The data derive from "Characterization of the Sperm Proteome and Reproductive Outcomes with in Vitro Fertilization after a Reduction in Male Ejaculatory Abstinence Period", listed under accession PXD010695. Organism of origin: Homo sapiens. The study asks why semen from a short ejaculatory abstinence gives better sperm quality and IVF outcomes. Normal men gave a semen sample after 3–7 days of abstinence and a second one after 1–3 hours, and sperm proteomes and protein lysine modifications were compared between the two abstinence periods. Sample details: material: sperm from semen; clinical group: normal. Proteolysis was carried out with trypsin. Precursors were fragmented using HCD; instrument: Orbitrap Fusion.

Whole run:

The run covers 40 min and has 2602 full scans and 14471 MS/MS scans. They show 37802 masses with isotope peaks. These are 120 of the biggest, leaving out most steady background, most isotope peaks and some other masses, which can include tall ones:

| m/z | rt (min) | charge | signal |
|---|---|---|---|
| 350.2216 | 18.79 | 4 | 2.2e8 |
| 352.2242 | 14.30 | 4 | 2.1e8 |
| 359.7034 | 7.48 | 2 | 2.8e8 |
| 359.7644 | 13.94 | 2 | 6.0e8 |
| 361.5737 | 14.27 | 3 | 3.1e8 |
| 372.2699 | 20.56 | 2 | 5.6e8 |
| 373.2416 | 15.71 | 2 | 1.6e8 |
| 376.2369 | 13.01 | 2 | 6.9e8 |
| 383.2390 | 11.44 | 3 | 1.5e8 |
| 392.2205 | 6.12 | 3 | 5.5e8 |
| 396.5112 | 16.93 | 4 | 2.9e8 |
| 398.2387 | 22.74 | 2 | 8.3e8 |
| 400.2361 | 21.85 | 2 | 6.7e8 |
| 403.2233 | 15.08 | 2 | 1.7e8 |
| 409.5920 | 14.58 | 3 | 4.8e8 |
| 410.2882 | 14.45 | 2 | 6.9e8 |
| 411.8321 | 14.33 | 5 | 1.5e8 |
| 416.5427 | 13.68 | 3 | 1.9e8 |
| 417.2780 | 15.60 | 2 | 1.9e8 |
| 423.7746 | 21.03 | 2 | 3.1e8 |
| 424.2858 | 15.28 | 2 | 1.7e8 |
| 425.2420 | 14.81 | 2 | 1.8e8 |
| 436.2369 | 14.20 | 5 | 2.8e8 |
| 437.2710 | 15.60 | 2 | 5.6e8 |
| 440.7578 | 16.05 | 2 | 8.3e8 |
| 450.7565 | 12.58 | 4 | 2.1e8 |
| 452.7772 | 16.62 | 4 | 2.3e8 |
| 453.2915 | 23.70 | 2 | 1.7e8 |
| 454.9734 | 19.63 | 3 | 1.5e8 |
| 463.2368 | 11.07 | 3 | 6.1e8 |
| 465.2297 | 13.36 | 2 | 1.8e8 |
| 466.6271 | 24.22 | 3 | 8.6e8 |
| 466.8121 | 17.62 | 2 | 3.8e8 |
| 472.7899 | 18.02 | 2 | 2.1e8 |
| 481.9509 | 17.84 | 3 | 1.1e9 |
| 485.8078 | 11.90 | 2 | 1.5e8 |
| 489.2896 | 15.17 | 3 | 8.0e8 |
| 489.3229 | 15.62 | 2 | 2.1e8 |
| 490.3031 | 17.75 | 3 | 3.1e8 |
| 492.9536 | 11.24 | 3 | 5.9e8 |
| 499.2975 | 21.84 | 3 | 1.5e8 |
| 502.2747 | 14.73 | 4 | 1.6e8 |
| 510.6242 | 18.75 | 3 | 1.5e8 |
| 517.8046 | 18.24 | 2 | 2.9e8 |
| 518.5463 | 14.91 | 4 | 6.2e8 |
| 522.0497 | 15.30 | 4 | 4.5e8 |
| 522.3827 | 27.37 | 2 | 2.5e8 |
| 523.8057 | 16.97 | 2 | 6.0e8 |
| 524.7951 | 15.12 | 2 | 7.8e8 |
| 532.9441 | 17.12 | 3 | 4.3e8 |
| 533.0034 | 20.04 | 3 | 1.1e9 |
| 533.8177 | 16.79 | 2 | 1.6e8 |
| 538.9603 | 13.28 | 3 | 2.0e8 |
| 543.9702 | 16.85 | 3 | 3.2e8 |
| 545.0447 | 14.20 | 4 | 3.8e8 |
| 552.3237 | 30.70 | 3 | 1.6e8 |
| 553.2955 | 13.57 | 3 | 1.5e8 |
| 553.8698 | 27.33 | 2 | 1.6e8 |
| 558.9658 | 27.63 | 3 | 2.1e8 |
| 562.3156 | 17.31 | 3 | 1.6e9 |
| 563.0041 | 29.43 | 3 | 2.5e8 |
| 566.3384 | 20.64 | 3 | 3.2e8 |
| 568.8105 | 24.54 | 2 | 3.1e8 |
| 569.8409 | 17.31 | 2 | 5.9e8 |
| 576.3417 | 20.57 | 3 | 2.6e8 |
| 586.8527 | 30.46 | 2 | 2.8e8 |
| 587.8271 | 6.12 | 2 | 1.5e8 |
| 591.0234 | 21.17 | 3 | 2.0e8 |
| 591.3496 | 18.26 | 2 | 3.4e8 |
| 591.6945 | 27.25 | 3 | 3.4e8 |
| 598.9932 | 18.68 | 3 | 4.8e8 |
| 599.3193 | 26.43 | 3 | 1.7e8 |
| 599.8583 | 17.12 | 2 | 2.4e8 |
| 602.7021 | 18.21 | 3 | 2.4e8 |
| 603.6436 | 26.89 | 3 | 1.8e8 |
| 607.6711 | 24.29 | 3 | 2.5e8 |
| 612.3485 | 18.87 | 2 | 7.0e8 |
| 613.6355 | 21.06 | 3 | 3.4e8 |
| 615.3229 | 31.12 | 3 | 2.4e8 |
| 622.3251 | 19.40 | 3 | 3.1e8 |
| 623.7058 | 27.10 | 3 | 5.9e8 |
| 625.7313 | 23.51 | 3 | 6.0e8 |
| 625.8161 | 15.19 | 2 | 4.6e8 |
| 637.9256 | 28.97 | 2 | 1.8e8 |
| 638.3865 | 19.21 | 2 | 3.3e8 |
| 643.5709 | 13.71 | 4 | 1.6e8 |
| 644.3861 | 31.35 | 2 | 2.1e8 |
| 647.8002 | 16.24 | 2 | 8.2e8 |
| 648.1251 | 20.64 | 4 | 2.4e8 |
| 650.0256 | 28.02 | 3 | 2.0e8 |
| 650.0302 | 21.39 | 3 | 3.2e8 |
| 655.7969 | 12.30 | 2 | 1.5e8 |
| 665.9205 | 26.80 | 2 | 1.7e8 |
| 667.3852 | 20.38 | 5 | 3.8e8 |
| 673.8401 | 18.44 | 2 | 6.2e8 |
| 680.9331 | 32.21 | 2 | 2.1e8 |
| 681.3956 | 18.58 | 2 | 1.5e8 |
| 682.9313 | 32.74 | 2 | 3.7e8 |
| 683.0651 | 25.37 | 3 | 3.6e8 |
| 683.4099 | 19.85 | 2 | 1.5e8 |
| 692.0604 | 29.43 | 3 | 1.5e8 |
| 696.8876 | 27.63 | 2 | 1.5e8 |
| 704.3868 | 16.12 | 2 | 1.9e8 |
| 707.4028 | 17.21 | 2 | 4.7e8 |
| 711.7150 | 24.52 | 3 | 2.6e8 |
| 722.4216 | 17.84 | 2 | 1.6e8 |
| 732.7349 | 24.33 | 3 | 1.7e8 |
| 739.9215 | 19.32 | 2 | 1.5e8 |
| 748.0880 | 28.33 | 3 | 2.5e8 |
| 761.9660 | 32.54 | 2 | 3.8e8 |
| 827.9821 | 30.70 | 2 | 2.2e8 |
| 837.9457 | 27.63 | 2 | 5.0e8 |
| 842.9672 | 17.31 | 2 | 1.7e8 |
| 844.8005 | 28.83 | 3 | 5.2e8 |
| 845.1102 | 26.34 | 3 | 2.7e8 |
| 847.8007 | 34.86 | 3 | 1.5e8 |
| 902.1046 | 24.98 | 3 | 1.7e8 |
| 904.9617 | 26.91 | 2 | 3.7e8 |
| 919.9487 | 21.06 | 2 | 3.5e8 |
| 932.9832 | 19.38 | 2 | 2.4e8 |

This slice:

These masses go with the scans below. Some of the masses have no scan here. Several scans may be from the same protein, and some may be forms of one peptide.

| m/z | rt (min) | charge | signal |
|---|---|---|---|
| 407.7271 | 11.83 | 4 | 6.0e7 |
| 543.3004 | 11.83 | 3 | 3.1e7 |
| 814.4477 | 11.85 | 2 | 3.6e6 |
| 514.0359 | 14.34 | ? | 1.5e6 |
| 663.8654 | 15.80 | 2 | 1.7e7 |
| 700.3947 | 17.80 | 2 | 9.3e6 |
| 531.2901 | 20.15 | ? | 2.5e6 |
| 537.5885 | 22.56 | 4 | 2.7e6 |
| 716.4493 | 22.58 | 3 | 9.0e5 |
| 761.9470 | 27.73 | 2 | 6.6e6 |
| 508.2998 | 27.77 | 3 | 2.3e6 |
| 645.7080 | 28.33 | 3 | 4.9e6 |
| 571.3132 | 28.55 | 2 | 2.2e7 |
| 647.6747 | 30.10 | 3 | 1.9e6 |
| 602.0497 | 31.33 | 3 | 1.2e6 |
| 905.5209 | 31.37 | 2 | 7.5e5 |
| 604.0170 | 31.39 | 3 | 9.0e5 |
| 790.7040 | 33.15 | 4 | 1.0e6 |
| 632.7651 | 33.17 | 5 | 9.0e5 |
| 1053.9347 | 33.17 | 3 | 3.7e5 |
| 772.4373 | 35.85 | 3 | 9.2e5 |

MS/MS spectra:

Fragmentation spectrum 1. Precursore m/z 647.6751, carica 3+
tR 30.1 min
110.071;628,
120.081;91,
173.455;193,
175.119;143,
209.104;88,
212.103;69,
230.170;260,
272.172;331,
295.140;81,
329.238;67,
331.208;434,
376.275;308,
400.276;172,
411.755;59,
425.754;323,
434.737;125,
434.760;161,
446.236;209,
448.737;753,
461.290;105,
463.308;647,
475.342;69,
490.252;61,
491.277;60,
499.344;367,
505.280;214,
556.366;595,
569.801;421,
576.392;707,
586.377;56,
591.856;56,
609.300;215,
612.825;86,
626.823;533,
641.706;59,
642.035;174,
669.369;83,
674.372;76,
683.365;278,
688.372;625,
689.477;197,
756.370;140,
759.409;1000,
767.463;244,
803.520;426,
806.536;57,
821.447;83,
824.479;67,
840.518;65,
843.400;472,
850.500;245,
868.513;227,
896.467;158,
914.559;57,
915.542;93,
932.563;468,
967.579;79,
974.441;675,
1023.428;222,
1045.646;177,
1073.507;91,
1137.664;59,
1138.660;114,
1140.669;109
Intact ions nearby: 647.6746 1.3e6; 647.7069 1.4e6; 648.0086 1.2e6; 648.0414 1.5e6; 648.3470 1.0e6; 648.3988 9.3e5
Proposed sequence: (+229.16)-VAVGPNTVMSFYN(+0.98)GVR
Probability correct: 0.99
Other possibilities: none close
Protein: Histone-lysine N-methyltransferase SETD7 (SETD7, Q8WTS6)
Labelled peaks: {"Imm-F": 120.081, "y1": 175.119, "intact tag": 230.170, "b1": 329.238, "y3": 331.208, "b2": 400.276, "y4": 446.236, "b3": 499.344, "b4": 556.366, "y5": 609.300, "y6": 756.370, "b6": 767.463, "a7": 840.518, "y7": 843.400, "b7-H2O": 850.500, "b7": 868.513, "b8": 967.579, "y8": 974.441, "y9": 1073.507}

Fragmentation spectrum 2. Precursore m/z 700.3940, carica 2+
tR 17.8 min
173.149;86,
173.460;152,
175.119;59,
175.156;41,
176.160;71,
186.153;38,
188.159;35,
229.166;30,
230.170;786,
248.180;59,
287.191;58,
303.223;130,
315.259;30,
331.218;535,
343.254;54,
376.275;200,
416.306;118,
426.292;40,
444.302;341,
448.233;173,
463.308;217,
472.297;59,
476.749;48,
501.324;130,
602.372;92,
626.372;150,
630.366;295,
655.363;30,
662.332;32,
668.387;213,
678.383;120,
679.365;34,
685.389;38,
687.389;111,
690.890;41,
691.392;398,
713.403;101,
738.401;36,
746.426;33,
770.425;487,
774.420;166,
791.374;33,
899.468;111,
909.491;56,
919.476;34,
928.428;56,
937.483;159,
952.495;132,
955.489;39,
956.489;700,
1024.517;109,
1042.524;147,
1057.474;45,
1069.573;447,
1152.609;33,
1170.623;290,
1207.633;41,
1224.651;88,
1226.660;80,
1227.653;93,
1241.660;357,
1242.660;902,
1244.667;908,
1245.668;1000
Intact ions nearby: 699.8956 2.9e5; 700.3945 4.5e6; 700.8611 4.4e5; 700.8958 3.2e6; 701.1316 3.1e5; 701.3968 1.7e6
Proposed sequence: (+229.16)-TIGEGSYSK(+229.16)
Probability correct: 0.99
Other possibilities: none close
Protein: Testis-specific serine/threonine-protein kinase 6 (TSSK6, Q9BXA6)
Labelled peaks: {"intact tag": 230.170, "a1": 303.223, "b1": 331.218, "y1": 376.275, "a2": 416.306, "b2-H2O": 426.292, "b2": 444.302, "y2": 463.308, "b3": 501.324, "a4": 602.372, "y3": 626.372, "b4": 630.366, "b5": 687.389, "precursor-H2O²⁺": 691.392, "y4": 713.403, "a6": 746.426, "y5": 770.425, "b6": 774.420, "y6": 899.468, "a7": 909.491, "b7-H2O": 919.476, "b7": 937.483, "y7": 956.489, "b8": 1024.517, "y8": 1069.573}

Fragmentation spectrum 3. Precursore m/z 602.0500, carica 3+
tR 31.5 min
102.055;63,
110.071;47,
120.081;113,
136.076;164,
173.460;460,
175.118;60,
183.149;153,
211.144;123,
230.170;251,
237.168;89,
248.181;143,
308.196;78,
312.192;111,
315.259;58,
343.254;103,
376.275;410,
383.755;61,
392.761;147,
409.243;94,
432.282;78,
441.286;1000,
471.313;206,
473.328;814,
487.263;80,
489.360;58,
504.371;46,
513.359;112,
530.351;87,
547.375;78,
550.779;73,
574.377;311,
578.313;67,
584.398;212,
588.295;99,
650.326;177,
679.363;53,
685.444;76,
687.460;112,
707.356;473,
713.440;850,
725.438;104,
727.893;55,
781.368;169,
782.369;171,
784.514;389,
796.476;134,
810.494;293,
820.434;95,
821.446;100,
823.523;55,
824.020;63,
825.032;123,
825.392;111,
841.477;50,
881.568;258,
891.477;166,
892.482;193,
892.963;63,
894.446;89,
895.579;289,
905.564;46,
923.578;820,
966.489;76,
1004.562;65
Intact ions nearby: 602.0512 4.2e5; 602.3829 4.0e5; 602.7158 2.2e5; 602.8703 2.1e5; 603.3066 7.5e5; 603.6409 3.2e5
Proposed sequence: (+229.16)-IQLEPLPPLTPK(+229.16)
Probability correct: 0.99
Other possibilities: none close
Protein: Terminal uridylyltransferase 7 (TUT7, Q5VYS8)
Labelled peaks: {"Imm-E": 102.055, "internal PL-CO": 183.149, "internal PL": 211.144, "intact tag": 230.170, "y2²⁺": 237.168, "internal PLP": 308.196, "internal PLT": 312.192, "a1": 315.259, "b1": 343.254, "y1": 376.275, "y5-H2O²⁺": 383.755, "y5²⁺": 392.761, "internal PPLT": 409.243, "y6-H2O²⁺": 432.282, "y6²⁺": 441.286, "b2": 471.313, "y2": 473.328, "y3": 574.377, "b3": 584.398, "a4": 685.444, "y4": 687.460, "b4": 713.440, "y5": 784.514, "b5": 810.494, "y6": 881.568, "a6": 895.579, "b6-H2O": 905.564, "b6": 923.578}

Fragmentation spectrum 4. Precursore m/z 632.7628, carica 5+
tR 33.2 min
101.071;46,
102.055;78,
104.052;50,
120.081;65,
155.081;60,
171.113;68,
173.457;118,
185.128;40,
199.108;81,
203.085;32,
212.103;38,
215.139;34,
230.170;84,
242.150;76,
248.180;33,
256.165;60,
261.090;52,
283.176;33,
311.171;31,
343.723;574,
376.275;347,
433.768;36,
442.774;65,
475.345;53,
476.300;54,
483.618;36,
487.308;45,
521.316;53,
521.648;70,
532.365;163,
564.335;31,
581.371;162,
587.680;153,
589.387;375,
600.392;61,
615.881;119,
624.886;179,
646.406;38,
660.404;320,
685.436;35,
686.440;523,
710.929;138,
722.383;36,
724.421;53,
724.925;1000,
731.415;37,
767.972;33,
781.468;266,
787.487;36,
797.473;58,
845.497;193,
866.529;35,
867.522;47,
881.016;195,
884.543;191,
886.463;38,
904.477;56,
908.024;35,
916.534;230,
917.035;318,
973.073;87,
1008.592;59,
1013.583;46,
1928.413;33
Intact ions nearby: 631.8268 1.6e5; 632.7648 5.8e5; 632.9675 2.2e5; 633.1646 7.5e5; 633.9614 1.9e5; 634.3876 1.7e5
Proposed sequence: (+229.16)-GLQVRPAPLSAELQAALAMEPTPGGVK(+229.16)
Probability correct: 0.99
Other possibilities: none close
Protein: Diphosphomevalonate decarboxylase (MVD, P53602)
Labelled peaks: {"Imm-Q": 101.071, "Imm-E": 102.055, "Imm-M": 104.052, "internal PG": 155.081, "internal PT-CO": 171.113, "internal AL": 185.128, "internal PT": 199.108, "internal AM": 203.085, "internal PGG": 212.103, "intact tag": 230.170, "internal LQ": 242.150, "internal AAL": 256.165, "internal ME": 261.090, "internal PGGV": 311.171, "y5²⁺": 343.723, "y1": 376.275, "y7-H2O²⁺": 433.768, "y7²⁺": 442.774, "y2": 475.345, "b7²⁺": 476.300, "y3": 532.365, "b9²⁺": 581.371, "y4": 589.387, "b10-H2O²⁺": 615.881, "b10²⁺": 624.886, "b11²⁺": 660.404, "y5": 686.440, "b12²⁺": 724.925, "b13²⁺": 781.468, "y6": 787.487, "b14²⁺": 845.497, "y7-H2O": 866.529, "y7-NH3": 867.522, "b15²⁺": 881.016, "y7": 884.543, "b16-NH3²⁺": 908.024, "b16²⁺": 916.534, "b16²⁺ iso1": 917.035, "b17²⁺": 973.073, "b18²⁺": 1008.592, "y8": 1013.583}

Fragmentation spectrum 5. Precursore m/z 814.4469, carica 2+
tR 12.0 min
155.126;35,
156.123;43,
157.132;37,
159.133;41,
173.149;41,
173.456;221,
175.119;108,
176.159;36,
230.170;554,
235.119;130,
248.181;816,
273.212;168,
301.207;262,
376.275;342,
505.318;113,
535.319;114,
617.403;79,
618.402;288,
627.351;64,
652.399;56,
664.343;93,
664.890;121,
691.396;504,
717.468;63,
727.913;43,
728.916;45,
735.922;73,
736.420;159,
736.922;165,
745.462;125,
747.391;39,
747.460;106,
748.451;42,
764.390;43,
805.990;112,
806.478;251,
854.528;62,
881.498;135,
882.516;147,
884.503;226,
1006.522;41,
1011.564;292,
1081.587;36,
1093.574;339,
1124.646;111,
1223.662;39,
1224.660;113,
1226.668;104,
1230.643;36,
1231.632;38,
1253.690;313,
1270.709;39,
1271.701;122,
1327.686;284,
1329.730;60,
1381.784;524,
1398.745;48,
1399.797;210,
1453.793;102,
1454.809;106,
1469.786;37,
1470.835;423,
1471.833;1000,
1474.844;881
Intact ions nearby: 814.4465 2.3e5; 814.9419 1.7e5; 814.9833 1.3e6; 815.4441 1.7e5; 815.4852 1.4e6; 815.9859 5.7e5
Proposed sequence: (+229.16)-APHPDQVQTLHR
Probability correct: 0.90
Other possibilities: none close
Protein: Leucine-rich repeat-containing protein 37B (LRRC37B, Q96QE4)
Labelled peaks: {"y1": 175.119, "intact tag": 230.170, "a1": 273.212, "b1": 301.207, "b3": 535.319, "y11²⁺": 664.343, "b5": 747.391, "y7": 881.498, "y9": 1093.574, "y10": 1230.643, "y11": 1327.686, "b11": 1453.793}

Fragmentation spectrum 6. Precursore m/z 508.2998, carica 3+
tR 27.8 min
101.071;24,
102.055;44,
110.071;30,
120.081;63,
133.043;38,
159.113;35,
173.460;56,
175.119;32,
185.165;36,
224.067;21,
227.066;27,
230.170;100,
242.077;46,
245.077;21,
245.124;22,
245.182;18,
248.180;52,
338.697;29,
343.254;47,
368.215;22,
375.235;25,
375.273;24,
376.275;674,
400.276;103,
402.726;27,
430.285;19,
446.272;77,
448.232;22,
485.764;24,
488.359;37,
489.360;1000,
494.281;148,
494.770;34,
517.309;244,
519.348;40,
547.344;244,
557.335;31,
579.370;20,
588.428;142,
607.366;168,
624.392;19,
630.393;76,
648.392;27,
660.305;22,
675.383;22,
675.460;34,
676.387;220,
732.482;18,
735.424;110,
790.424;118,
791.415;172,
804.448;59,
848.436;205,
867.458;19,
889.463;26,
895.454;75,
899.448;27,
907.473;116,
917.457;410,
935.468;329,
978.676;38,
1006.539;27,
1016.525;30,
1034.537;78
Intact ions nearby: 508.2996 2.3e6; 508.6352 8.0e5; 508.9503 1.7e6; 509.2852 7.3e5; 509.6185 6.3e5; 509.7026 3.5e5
Proposed sequence: (+229.16)-LGFEDGSVLK(+229.16)
Probability correct: 0.99
Other possibilities: none close
Protein: Ubiquitin carboxyl-terminal hydrolase isozyme L1 (UCHL1, P09936)
Labelled peaks: {"Imm-E": 102.055, "Imm-F": 120.081, "internal ED-H2O": 227.066, "intact tag": 230.170, "internal ED": 245.077, "y2²⁺": 245.182, "b1": 343.254, "y1": 376.275, "b2": 400.276, "y2": 489.360, "a3": 519.348, "b3": 547.344, "y3": 588.428, "a4": 648.392, "y4": 675.460, "b4": 676.387, "y5": 732.482, "b5": 791.415, "b6": 848.436, "a7": 907.473, "b7-H2O": 917.457, "b7": 935.468, "a8": 1006.539, "b8-H2O": 1016.525, "b8": 1034.537}
Probably mixed in: (+229.16)-TYIQC(+57.02)IAAISR [z=3] - y1 175.119, y3 375.235, y4 446.272, b2 494.281, y5 517.309, b3 607.366, y6 630.393, b4 735.424, y7 790.424, b5 895.454

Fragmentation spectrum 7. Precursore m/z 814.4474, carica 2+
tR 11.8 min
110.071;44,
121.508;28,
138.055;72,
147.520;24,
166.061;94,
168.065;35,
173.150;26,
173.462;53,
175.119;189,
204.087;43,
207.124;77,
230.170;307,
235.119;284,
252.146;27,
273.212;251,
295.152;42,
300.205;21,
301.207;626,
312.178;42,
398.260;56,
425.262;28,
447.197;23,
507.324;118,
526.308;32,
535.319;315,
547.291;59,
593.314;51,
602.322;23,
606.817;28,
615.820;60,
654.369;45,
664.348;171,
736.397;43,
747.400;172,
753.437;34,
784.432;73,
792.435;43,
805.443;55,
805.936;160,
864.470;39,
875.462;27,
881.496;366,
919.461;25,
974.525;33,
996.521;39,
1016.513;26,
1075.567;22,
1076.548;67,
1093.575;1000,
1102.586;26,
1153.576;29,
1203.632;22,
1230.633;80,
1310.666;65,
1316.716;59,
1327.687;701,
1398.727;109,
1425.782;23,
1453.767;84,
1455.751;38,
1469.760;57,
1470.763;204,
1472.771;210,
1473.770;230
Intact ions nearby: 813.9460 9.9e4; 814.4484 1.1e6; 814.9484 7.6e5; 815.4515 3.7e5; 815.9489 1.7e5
The same precursor as scan 5 and at about the same time. Recurring here: scan 5's b5, b11, y1, y7, y9, y10, y11 and y11²⁺.
Proposed sequence: (+229.16)-APHPDQVQTLHR
Probability correct: 0.99
Other possibilities: none close
Protein: Leucine-rich repeat-containing protein 37B (LRRC37B, Q96QE4)
Labelled peaks: {"Imm-H": 110.071, "y1": 175.119, "internal PH-CO": 207.124, "intact tag": 230.170, "internal PH": 235.119, "a1": 273.212, "y2-NH3": 295.152, "b1": 301.207, "y2": 312.178, "b2": 398.260, "y3": 425.262, "internal PHPD": 447.197, "a3": 507.324, "y4": 526.308, "b3": 535.319, "y9²⁺": 547.291, "b9-H2O²⁺": 593.314, "b9²⁺": 602.322, "y10-H2O²⁺": 606.817, "y10²⁺": 615.820, "y5": 654.369, "y11²⁺": 664.348, "b5": 747.400, "y6": 753.437, "precursor-H2O²⁺": 805.443, "precursor-NH3²⁺": 805.936, "y7-NH3": 864.470, "b6": 875.462, "y7": 881.496, "b7": 974.525, "y8": 996.521, "y9-H2O": 1075.567, "y9-NH3": 1076.548, "y9": 1093.575, "b8": 1102.586, "b9": 1203.632, "y10": 1230.633, "y11-NH3": 1310.666, "b10": 1316.716, "y11": 1327.687, "a11": 1425.782, "b11": 1453.767}

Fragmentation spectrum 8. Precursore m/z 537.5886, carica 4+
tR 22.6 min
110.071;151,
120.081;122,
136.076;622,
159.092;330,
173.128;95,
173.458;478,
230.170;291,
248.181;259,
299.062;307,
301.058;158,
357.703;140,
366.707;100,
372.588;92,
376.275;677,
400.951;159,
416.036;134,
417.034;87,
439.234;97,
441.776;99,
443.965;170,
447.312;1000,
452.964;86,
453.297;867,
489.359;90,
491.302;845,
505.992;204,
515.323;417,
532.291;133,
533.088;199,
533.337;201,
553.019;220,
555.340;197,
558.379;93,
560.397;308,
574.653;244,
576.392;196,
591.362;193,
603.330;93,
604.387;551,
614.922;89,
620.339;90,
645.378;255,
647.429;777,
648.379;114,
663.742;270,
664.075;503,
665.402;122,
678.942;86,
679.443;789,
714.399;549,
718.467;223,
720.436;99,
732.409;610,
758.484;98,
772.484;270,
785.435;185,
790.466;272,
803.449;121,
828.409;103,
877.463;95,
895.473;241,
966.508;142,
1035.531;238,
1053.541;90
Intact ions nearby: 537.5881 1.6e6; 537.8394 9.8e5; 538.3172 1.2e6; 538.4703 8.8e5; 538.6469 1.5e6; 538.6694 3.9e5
Proposed sequence: (+229.16)-K(+229.16)K(+229.16)GNLEWLDK(+229.16)
Probability correct: 0.98
Other possibilities: none close
Protein: Vacuolar protein-sorting-associated protein 25 (VPS25, Q9BRG1)
Labelled peaks: {"Imm-W": 159.092, "intact tag": 230.170, "b4³⁺": 372.588, "y1": 376.275, "b6³⁺": 453.297, "y2": 491.302, "b7³⁺": 515.323, "precursor-H2O⁴⁺": 533.088, "precursor-NH3⁴⁺": 533.337, "b8³⁺": 553.019, "b4²⁺": 558.379, "b9³⁺": 591.362, "y3": 604.387, "b5²⁺": 614.922, "b6²⁺": 679.443, "b7²⁺": 772.484, "y4": 790.466}

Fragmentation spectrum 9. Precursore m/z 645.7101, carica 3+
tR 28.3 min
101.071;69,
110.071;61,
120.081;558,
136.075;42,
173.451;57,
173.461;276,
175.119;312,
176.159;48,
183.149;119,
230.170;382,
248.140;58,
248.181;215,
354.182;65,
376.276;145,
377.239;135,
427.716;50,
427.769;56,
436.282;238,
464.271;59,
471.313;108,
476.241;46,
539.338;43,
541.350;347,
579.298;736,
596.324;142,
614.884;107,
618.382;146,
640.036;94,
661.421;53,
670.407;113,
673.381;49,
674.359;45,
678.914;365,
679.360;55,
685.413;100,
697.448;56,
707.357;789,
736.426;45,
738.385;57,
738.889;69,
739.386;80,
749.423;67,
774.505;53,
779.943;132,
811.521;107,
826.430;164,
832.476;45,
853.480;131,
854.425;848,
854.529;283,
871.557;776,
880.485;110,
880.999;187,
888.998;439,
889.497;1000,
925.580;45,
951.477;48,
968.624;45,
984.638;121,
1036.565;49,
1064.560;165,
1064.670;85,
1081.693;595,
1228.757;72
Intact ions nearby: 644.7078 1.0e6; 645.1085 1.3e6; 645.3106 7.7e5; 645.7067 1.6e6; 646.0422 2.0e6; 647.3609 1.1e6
Proposed sequence: (+229.16)-FSDQFPLPLK(+229.16)ER
Probability correct: 0.99
Other possibilities: none close
Protein: Transportin-1 (TNPO1, Q92973)
Labelled peaks: {"Imm-Q": 101.071, "Imm-F": 120.081, "y1": 175.119, "intact tag": 230.170, "b1": 377.239, "y5-NH3²⁺": 427.769, "y5²⁺": 436.282, "b2": 464.271, "y7²⁺": 541.350, "b3": 579.298, "y8²⁺": 614.884, "precursor-NH3³⁺": 640.036, "y3": 661.421, "y9²⁺": 678.914, "a4": 679.360, "internal PLK(+229.16)E": 697.448, "b4": 707.357, "y10²⁺": 736.426, "y4": 774.505, "y11²⁺": 779.943, "a5": 826.430, "b5": 854.425, "y5-NH3": 854.529, "y5": 871.557, "b11²⁺": 880.999, "b6": 951.477, "y6": 984.638, "a7": 1036.565, "b7": 1064.560, "y7-NH3": 1064.670, "y7": 1081.693, "y8": 1228.757}

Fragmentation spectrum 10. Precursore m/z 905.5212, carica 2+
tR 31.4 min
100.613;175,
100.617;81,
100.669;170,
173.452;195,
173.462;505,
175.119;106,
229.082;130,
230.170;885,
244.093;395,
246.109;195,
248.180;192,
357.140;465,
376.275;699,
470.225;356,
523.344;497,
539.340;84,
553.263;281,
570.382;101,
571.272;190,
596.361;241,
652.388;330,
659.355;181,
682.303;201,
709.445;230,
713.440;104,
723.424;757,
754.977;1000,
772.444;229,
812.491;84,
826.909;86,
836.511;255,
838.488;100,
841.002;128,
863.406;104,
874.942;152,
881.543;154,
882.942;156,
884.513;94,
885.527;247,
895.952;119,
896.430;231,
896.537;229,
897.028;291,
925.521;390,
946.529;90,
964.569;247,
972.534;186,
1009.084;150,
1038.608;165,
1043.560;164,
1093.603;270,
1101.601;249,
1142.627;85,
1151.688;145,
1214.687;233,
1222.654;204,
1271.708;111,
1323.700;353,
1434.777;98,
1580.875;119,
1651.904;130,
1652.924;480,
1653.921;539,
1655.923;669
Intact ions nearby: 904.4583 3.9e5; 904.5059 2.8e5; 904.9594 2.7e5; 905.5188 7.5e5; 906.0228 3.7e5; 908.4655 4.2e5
Proposed sequence: (+42.01)-SGDK(+229.16)LLSELGYK(+229.16)
Probability correct: 0.99
Other possibilities: none close
Protein: Testis-specific serine/threonine-protein kinase 6 (TSSK6, Q9BXA6)
Labelled peaks: {"intact tag": 230.170, "y1": 376.275, "y2": 539.340, "y3": 596.361, "b4": 659.355, "y4": 709.445, "y9²⁺": 754.977, "b5": 772.444, "y10²⁺": 812.491, "y5": 838.488, "y11²⁺": 841.002, "b6": 885.527, "y6": 925.521, "y7": 1038.608, "b8": 1101.601, "y8": 1151.688, "b9": 1214.687, "b10": 1271.708, "b11": 1434.777}

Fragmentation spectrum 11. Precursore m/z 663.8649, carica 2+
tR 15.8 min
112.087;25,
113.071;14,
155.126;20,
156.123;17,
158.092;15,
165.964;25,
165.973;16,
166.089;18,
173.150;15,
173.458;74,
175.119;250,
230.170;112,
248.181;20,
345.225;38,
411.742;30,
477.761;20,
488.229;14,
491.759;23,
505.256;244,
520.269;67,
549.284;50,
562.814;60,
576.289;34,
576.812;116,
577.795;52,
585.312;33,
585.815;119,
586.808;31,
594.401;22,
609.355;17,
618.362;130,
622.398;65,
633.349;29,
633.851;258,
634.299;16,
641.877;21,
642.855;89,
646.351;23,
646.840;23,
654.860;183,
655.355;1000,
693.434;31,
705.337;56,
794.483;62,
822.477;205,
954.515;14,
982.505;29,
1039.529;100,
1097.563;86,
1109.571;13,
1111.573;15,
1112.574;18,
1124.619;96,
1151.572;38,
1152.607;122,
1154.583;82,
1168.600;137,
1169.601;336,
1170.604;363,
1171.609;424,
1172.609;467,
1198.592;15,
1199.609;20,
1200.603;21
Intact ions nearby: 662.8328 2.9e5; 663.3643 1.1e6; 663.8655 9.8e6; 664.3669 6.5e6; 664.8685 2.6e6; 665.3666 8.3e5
Proposed sequence: no reliable match

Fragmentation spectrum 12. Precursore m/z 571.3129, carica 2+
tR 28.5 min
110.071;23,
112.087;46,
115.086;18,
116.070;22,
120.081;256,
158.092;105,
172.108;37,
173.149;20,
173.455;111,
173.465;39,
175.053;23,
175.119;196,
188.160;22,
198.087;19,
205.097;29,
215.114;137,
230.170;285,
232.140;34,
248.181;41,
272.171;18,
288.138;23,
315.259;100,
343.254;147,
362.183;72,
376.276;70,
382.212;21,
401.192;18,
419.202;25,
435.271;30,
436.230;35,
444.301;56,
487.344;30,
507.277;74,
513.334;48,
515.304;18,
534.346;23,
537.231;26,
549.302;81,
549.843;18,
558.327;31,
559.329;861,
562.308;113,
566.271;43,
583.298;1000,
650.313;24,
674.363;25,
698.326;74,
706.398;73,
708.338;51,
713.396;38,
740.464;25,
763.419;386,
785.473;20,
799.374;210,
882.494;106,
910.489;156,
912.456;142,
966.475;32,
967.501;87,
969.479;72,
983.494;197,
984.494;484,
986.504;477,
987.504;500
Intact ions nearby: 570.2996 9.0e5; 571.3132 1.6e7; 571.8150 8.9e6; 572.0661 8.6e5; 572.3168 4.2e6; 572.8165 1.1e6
Proposed sequence: (+229.16)-LTDFGFGR
Probability correct: 0.99
Other possibilities: none close
Protein: Testis-specific serine/threonine-protein kinase 6 (TSSK6, Q9BXA6)
Labelled peaks: {"Imm-R-NH3": 112.087, "Imm-F": 120.081, "y1-NH3": 158.092, "y1": 175.119, "internal FG": 205.097, "y2-NH3": 215.114, "intact tag": 230.170, "y2": 232.140, "a1": 315.259, "b1": 343.254, "y3-NH3": 362.183, "y4-NH3": 419.202, "y4": 436.230, "b2": 444.301, "b3": 559.329, "precursor-H2O²⁺": 562.308, "y5-NH3": 566.271, "y5": 583.298, "y6": 698.326, "b4": 706.398, "b5": 763.419, "y7": 799.374, "a6": 882.494, "b6": 910.489, "b7": 967.501}

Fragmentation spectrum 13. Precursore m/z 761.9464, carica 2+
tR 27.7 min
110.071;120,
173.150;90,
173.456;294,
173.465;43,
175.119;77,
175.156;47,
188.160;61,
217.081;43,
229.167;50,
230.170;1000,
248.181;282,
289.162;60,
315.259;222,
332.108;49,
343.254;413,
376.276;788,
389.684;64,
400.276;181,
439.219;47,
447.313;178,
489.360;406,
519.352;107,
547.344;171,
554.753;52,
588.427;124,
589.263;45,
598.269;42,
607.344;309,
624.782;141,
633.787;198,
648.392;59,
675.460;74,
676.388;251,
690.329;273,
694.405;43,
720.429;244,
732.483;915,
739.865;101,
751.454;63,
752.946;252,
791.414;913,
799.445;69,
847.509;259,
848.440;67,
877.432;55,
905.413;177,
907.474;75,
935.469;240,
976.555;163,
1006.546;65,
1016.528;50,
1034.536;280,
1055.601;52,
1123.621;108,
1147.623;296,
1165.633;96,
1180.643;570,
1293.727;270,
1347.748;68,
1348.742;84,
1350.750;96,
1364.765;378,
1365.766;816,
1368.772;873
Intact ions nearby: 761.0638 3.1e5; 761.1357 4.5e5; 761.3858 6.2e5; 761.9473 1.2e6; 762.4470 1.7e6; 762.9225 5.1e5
The same neutral mass as scan 6, at another charge and at about the same time. The peaks in common include scan 6's b6, b7, b8, y1, y2, y3, y4 and y5.
Proposed sequence: (+229.16)-LGFEDGSVLK(+229.16)
Probability correct: 0.99
Other possibilities: none close
Protein: Ubiquitin carboxyl-terminal hydrolase isozyme L1 (UCHL1, P09936)
Labelled peaks: {"intact tag": 230.170, "a1": 315.259, "b1": 343.254, "y1": 376.276, "b2": 400.276, "y2": 489.360, "a3": 519.352, "b3": 547.344, "y3": 588.427, "a4": 648.392, "y4": 675.460, "b4": 676.388, "y5": 732.483, "precursor-H2O²⁺": 752.946, "b5": 791.414, "y6": 847.509, "b6": 848.440, "a7": 907.474, "b7": 935.469, "y7": 976.555, "a8": 1006.546, "b8-H2O": 1016.528, "b8": 1034.536, "y8": 1123.621, "b9": 1147.623, "y9": 1180.643}

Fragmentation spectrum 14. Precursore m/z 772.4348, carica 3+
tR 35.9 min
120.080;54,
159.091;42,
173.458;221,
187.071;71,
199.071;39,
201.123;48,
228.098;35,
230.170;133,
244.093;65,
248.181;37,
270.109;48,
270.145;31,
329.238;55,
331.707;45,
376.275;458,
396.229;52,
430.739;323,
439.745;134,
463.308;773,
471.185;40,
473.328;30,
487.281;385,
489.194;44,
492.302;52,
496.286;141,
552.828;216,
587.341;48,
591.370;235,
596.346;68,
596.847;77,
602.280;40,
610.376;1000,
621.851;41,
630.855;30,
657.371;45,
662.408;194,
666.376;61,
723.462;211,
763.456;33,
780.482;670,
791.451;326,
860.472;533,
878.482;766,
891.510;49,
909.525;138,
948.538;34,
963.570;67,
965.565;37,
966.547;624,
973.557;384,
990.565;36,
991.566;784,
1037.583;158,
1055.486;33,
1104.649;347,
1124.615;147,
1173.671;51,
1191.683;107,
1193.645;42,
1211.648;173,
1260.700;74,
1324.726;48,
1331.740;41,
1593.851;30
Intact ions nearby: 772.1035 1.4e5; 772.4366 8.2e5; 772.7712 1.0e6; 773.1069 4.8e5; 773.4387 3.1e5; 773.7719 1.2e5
Proposed sequence: (+229.16)-VYVAESLISSAGEGLFSK(+229.16)
Probability correct: 0.99
Other possibilities: none close
Protein: Histone-lysine N-methyltransferase SETD7 (SETD7, Q8WTS6)
Labelled peaks: {"Imm-F": 120.080, "internal GE": 187.071, "internal SL": 201.123, "intact tag": 230.170, "internal GEG": 244.093, "b1": 329.238, "y1": 376.275, "y2": 463.308, "b2": 492.302, "b3": 591.370, "y3": 610.376, "b4": 662.408, "y4": 723.462, "y5-NH3": 763.456, "y5": 780.482, "b5": 791.451, "b6-H2O": 860.472, "b6": 878.482, "y6-H2O": 891.510, "y6": 909.525, "y7-H2O": 948.538, "a7": 963.570, "y7": 966.547, "b7-H2O": 973.557, "b7": 991.566, "y8": 1037.583, "b8": 1104.649, "y9": 1124.615, "b9-H2O": 1173.671, "b9": 1191.683, "y10-H2O": 1193.645, "y10": 1211.648, "b10-H2O": 1260.700, "y11": 1324.726, "b11-H2O": 1331.740}

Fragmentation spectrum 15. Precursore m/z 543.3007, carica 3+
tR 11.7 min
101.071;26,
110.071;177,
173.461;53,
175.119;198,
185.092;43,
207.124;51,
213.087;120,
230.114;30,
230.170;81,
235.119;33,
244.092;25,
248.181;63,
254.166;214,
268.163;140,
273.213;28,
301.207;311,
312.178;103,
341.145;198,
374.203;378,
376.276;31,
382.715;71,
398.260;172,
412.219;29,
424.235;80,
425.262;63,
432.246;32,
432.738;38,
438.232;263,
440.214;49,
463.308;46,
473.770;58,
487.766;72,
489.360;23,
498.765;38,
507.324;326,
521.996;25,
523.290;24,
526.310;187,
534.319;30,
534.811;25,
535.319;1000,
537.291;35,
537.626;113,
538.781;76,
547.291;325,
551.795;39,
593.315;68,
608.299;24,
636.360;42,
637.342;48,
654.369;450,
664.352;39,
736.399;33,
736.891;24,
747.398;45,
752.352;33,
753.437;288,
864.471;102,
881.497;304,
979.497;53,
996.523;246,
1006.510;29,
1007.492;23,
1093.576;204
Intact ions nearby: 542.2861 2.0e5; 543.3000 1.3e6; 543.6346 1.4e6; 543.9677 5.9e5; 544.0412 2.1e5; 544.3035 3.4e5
The same neutral mass as scan 7, in a different charge state and at about the same time. The peaks in common include that scan's y4, y5, y6, y7, y8, y9, y9²⁺ and y11²⁺.
Proposed sequence: (+229.16)-APHPDQVQTLHR
Probability correct: 0.99
Other possibilities: none close
Protein: Leucine-rich repeat-containing protein 37B (LRRC37B, Q96QE4)
Labelled peaks: {"Imm-Q": 101.071, "Imm-H": 110.071, "y1": 175.119, "internal PD-CO": 185.092, "internal PH-CO": 207.124, "internal PD": 213.087, "internal QT": 230.114, "intact tag": 230.170, "internal PH": 235.119, "internal DQ": 244.092, "b3²⁺": 268.163, "a1": 273.213, "b1": 301.207, "y2": 312.178, "internal PDQ": 341.145, "b5²⁺": 374.203, "b2": 398.260, "y3": 425.262, "y7-H2O²⁺": 432.246, "y7-NH3²⁺": 432.738, "b6²⁺": 438.232, "internal PDQV": 440.214, "b7²⁺": 487.766, "y8²⁺": 498.765, "a3": 507.324, "y4": 526.310, "b3": 535.319, "precursor-NH3³⁺": 537.626, "y9-NH3²⁺": 538.781, "y9²⁺": 547.291, "b8²⁺": 551.795, "b9-H2O²⁺": 593.315, "y5-H2O": 636.360, "y5-NH3": 637.342, "y5": 654.369, "y11²⁺": 664.352, "b5": 747.398, "y6": 753.437, "y7-NH3": 864.471, "y7": 881.497, "y8-NH3": 979.497, "y8": 996.523, "y9": 1093.576}

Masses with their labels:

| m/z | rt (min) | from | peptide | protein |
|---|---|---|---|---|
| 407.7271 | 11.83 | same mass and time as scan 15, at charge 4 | (+229.16)-APHPDQVQTLHR | LRRC37B |
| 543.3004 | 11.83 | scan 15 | (+229.16)-APHPDQVQTLHR | LRRC37B |
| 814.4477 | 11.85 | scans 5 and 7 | (+229.16)-APHPDQVQTLHR | LRRC37B |
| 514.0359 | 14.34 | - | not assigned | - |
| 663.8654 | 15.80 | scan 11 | not assigned | - |
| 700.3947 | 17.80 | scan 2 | (+229.16)-TIGEGSYSK(+229.16) | TSSK6 |
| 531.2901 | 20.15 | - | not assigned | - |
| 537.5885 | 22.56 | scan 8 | (+229.16)-K(+229.16)K(+229.16)GNLEWLDK(+229.16) | VPS25 |
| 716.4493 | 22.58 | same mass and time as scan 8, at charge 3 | (+229.16)-K(+229.16)K(+229.16)GNLEWLDK(+229.16) | VPS25 |
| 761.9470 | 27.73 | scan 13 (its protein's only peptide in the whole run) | (+229.16)-LGFEDGSVLK(+229.16) | UCHL1 (rests on one peptide) |
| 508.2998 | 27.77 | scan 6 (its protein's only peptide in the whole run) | (+229.16)-LGFEDGSVLK(+229.16) | UCHL1 (rests on one peptide) |
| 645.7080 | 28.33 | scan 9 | (+229.16)-FSDQFPLPLK(+229.16)ER | TNPO1 |
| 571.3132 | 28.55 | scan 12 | (+229.16)-LTDFGFGR | TSSK6 |
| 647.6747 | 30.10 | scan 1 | (+229.16)-VAVGPNTVMSFYN(+0.98)GVR | SETD7 |
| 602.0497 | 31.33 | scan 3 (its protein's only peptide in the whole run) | (+229.16)-IQLEPLPPLTPK(+229.16) | TUT7 (rests on one peptide) |
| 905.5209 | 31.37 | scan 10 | (+42.01)-SGDK(+229.16)LLSELGYK(+229.16) | TSSK6 |
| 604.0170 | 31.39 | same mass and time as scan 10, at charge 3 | (+42.01)-SGDK(+229.16)LLSELGYK(+229.16) | TSSK6 |
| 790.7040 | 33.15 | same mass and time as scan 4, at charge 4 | (+229.16)-GLQVRPAPLSAELQAALAMEPTPGGVK(+229.16) | MVD |
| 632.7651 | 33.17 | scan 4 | (+229.16)-GLQVRPAPLSAELQAALAMEPTPGGVK(+229.16) | MVD |
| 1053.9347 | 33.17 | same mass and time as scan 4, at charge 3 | (+229.16)-GLQVRPAPLSAELQAALAMEPTPGGVK(+229.16) | MVD |
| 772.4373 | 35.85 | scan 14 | (+229.16)-VYVAESLISSAGEGLFSK(+229.16) | SETD7 |

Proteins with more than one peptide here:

- Scans 1 and 14: 2 peptides of Histone-lysine N-methyltransferase SETD7 (SETD7, Q8WTS6). These scans cover residues 216-249 of its 366 residues.
- Scans 2, 10 and 12: 3 peptides of Testis-specific serine/threonine-protein kinase 6 (TSSK6, Q9BXA6). These scans cover residues 2-13, 17-25 and 152-159 of its 273 residues.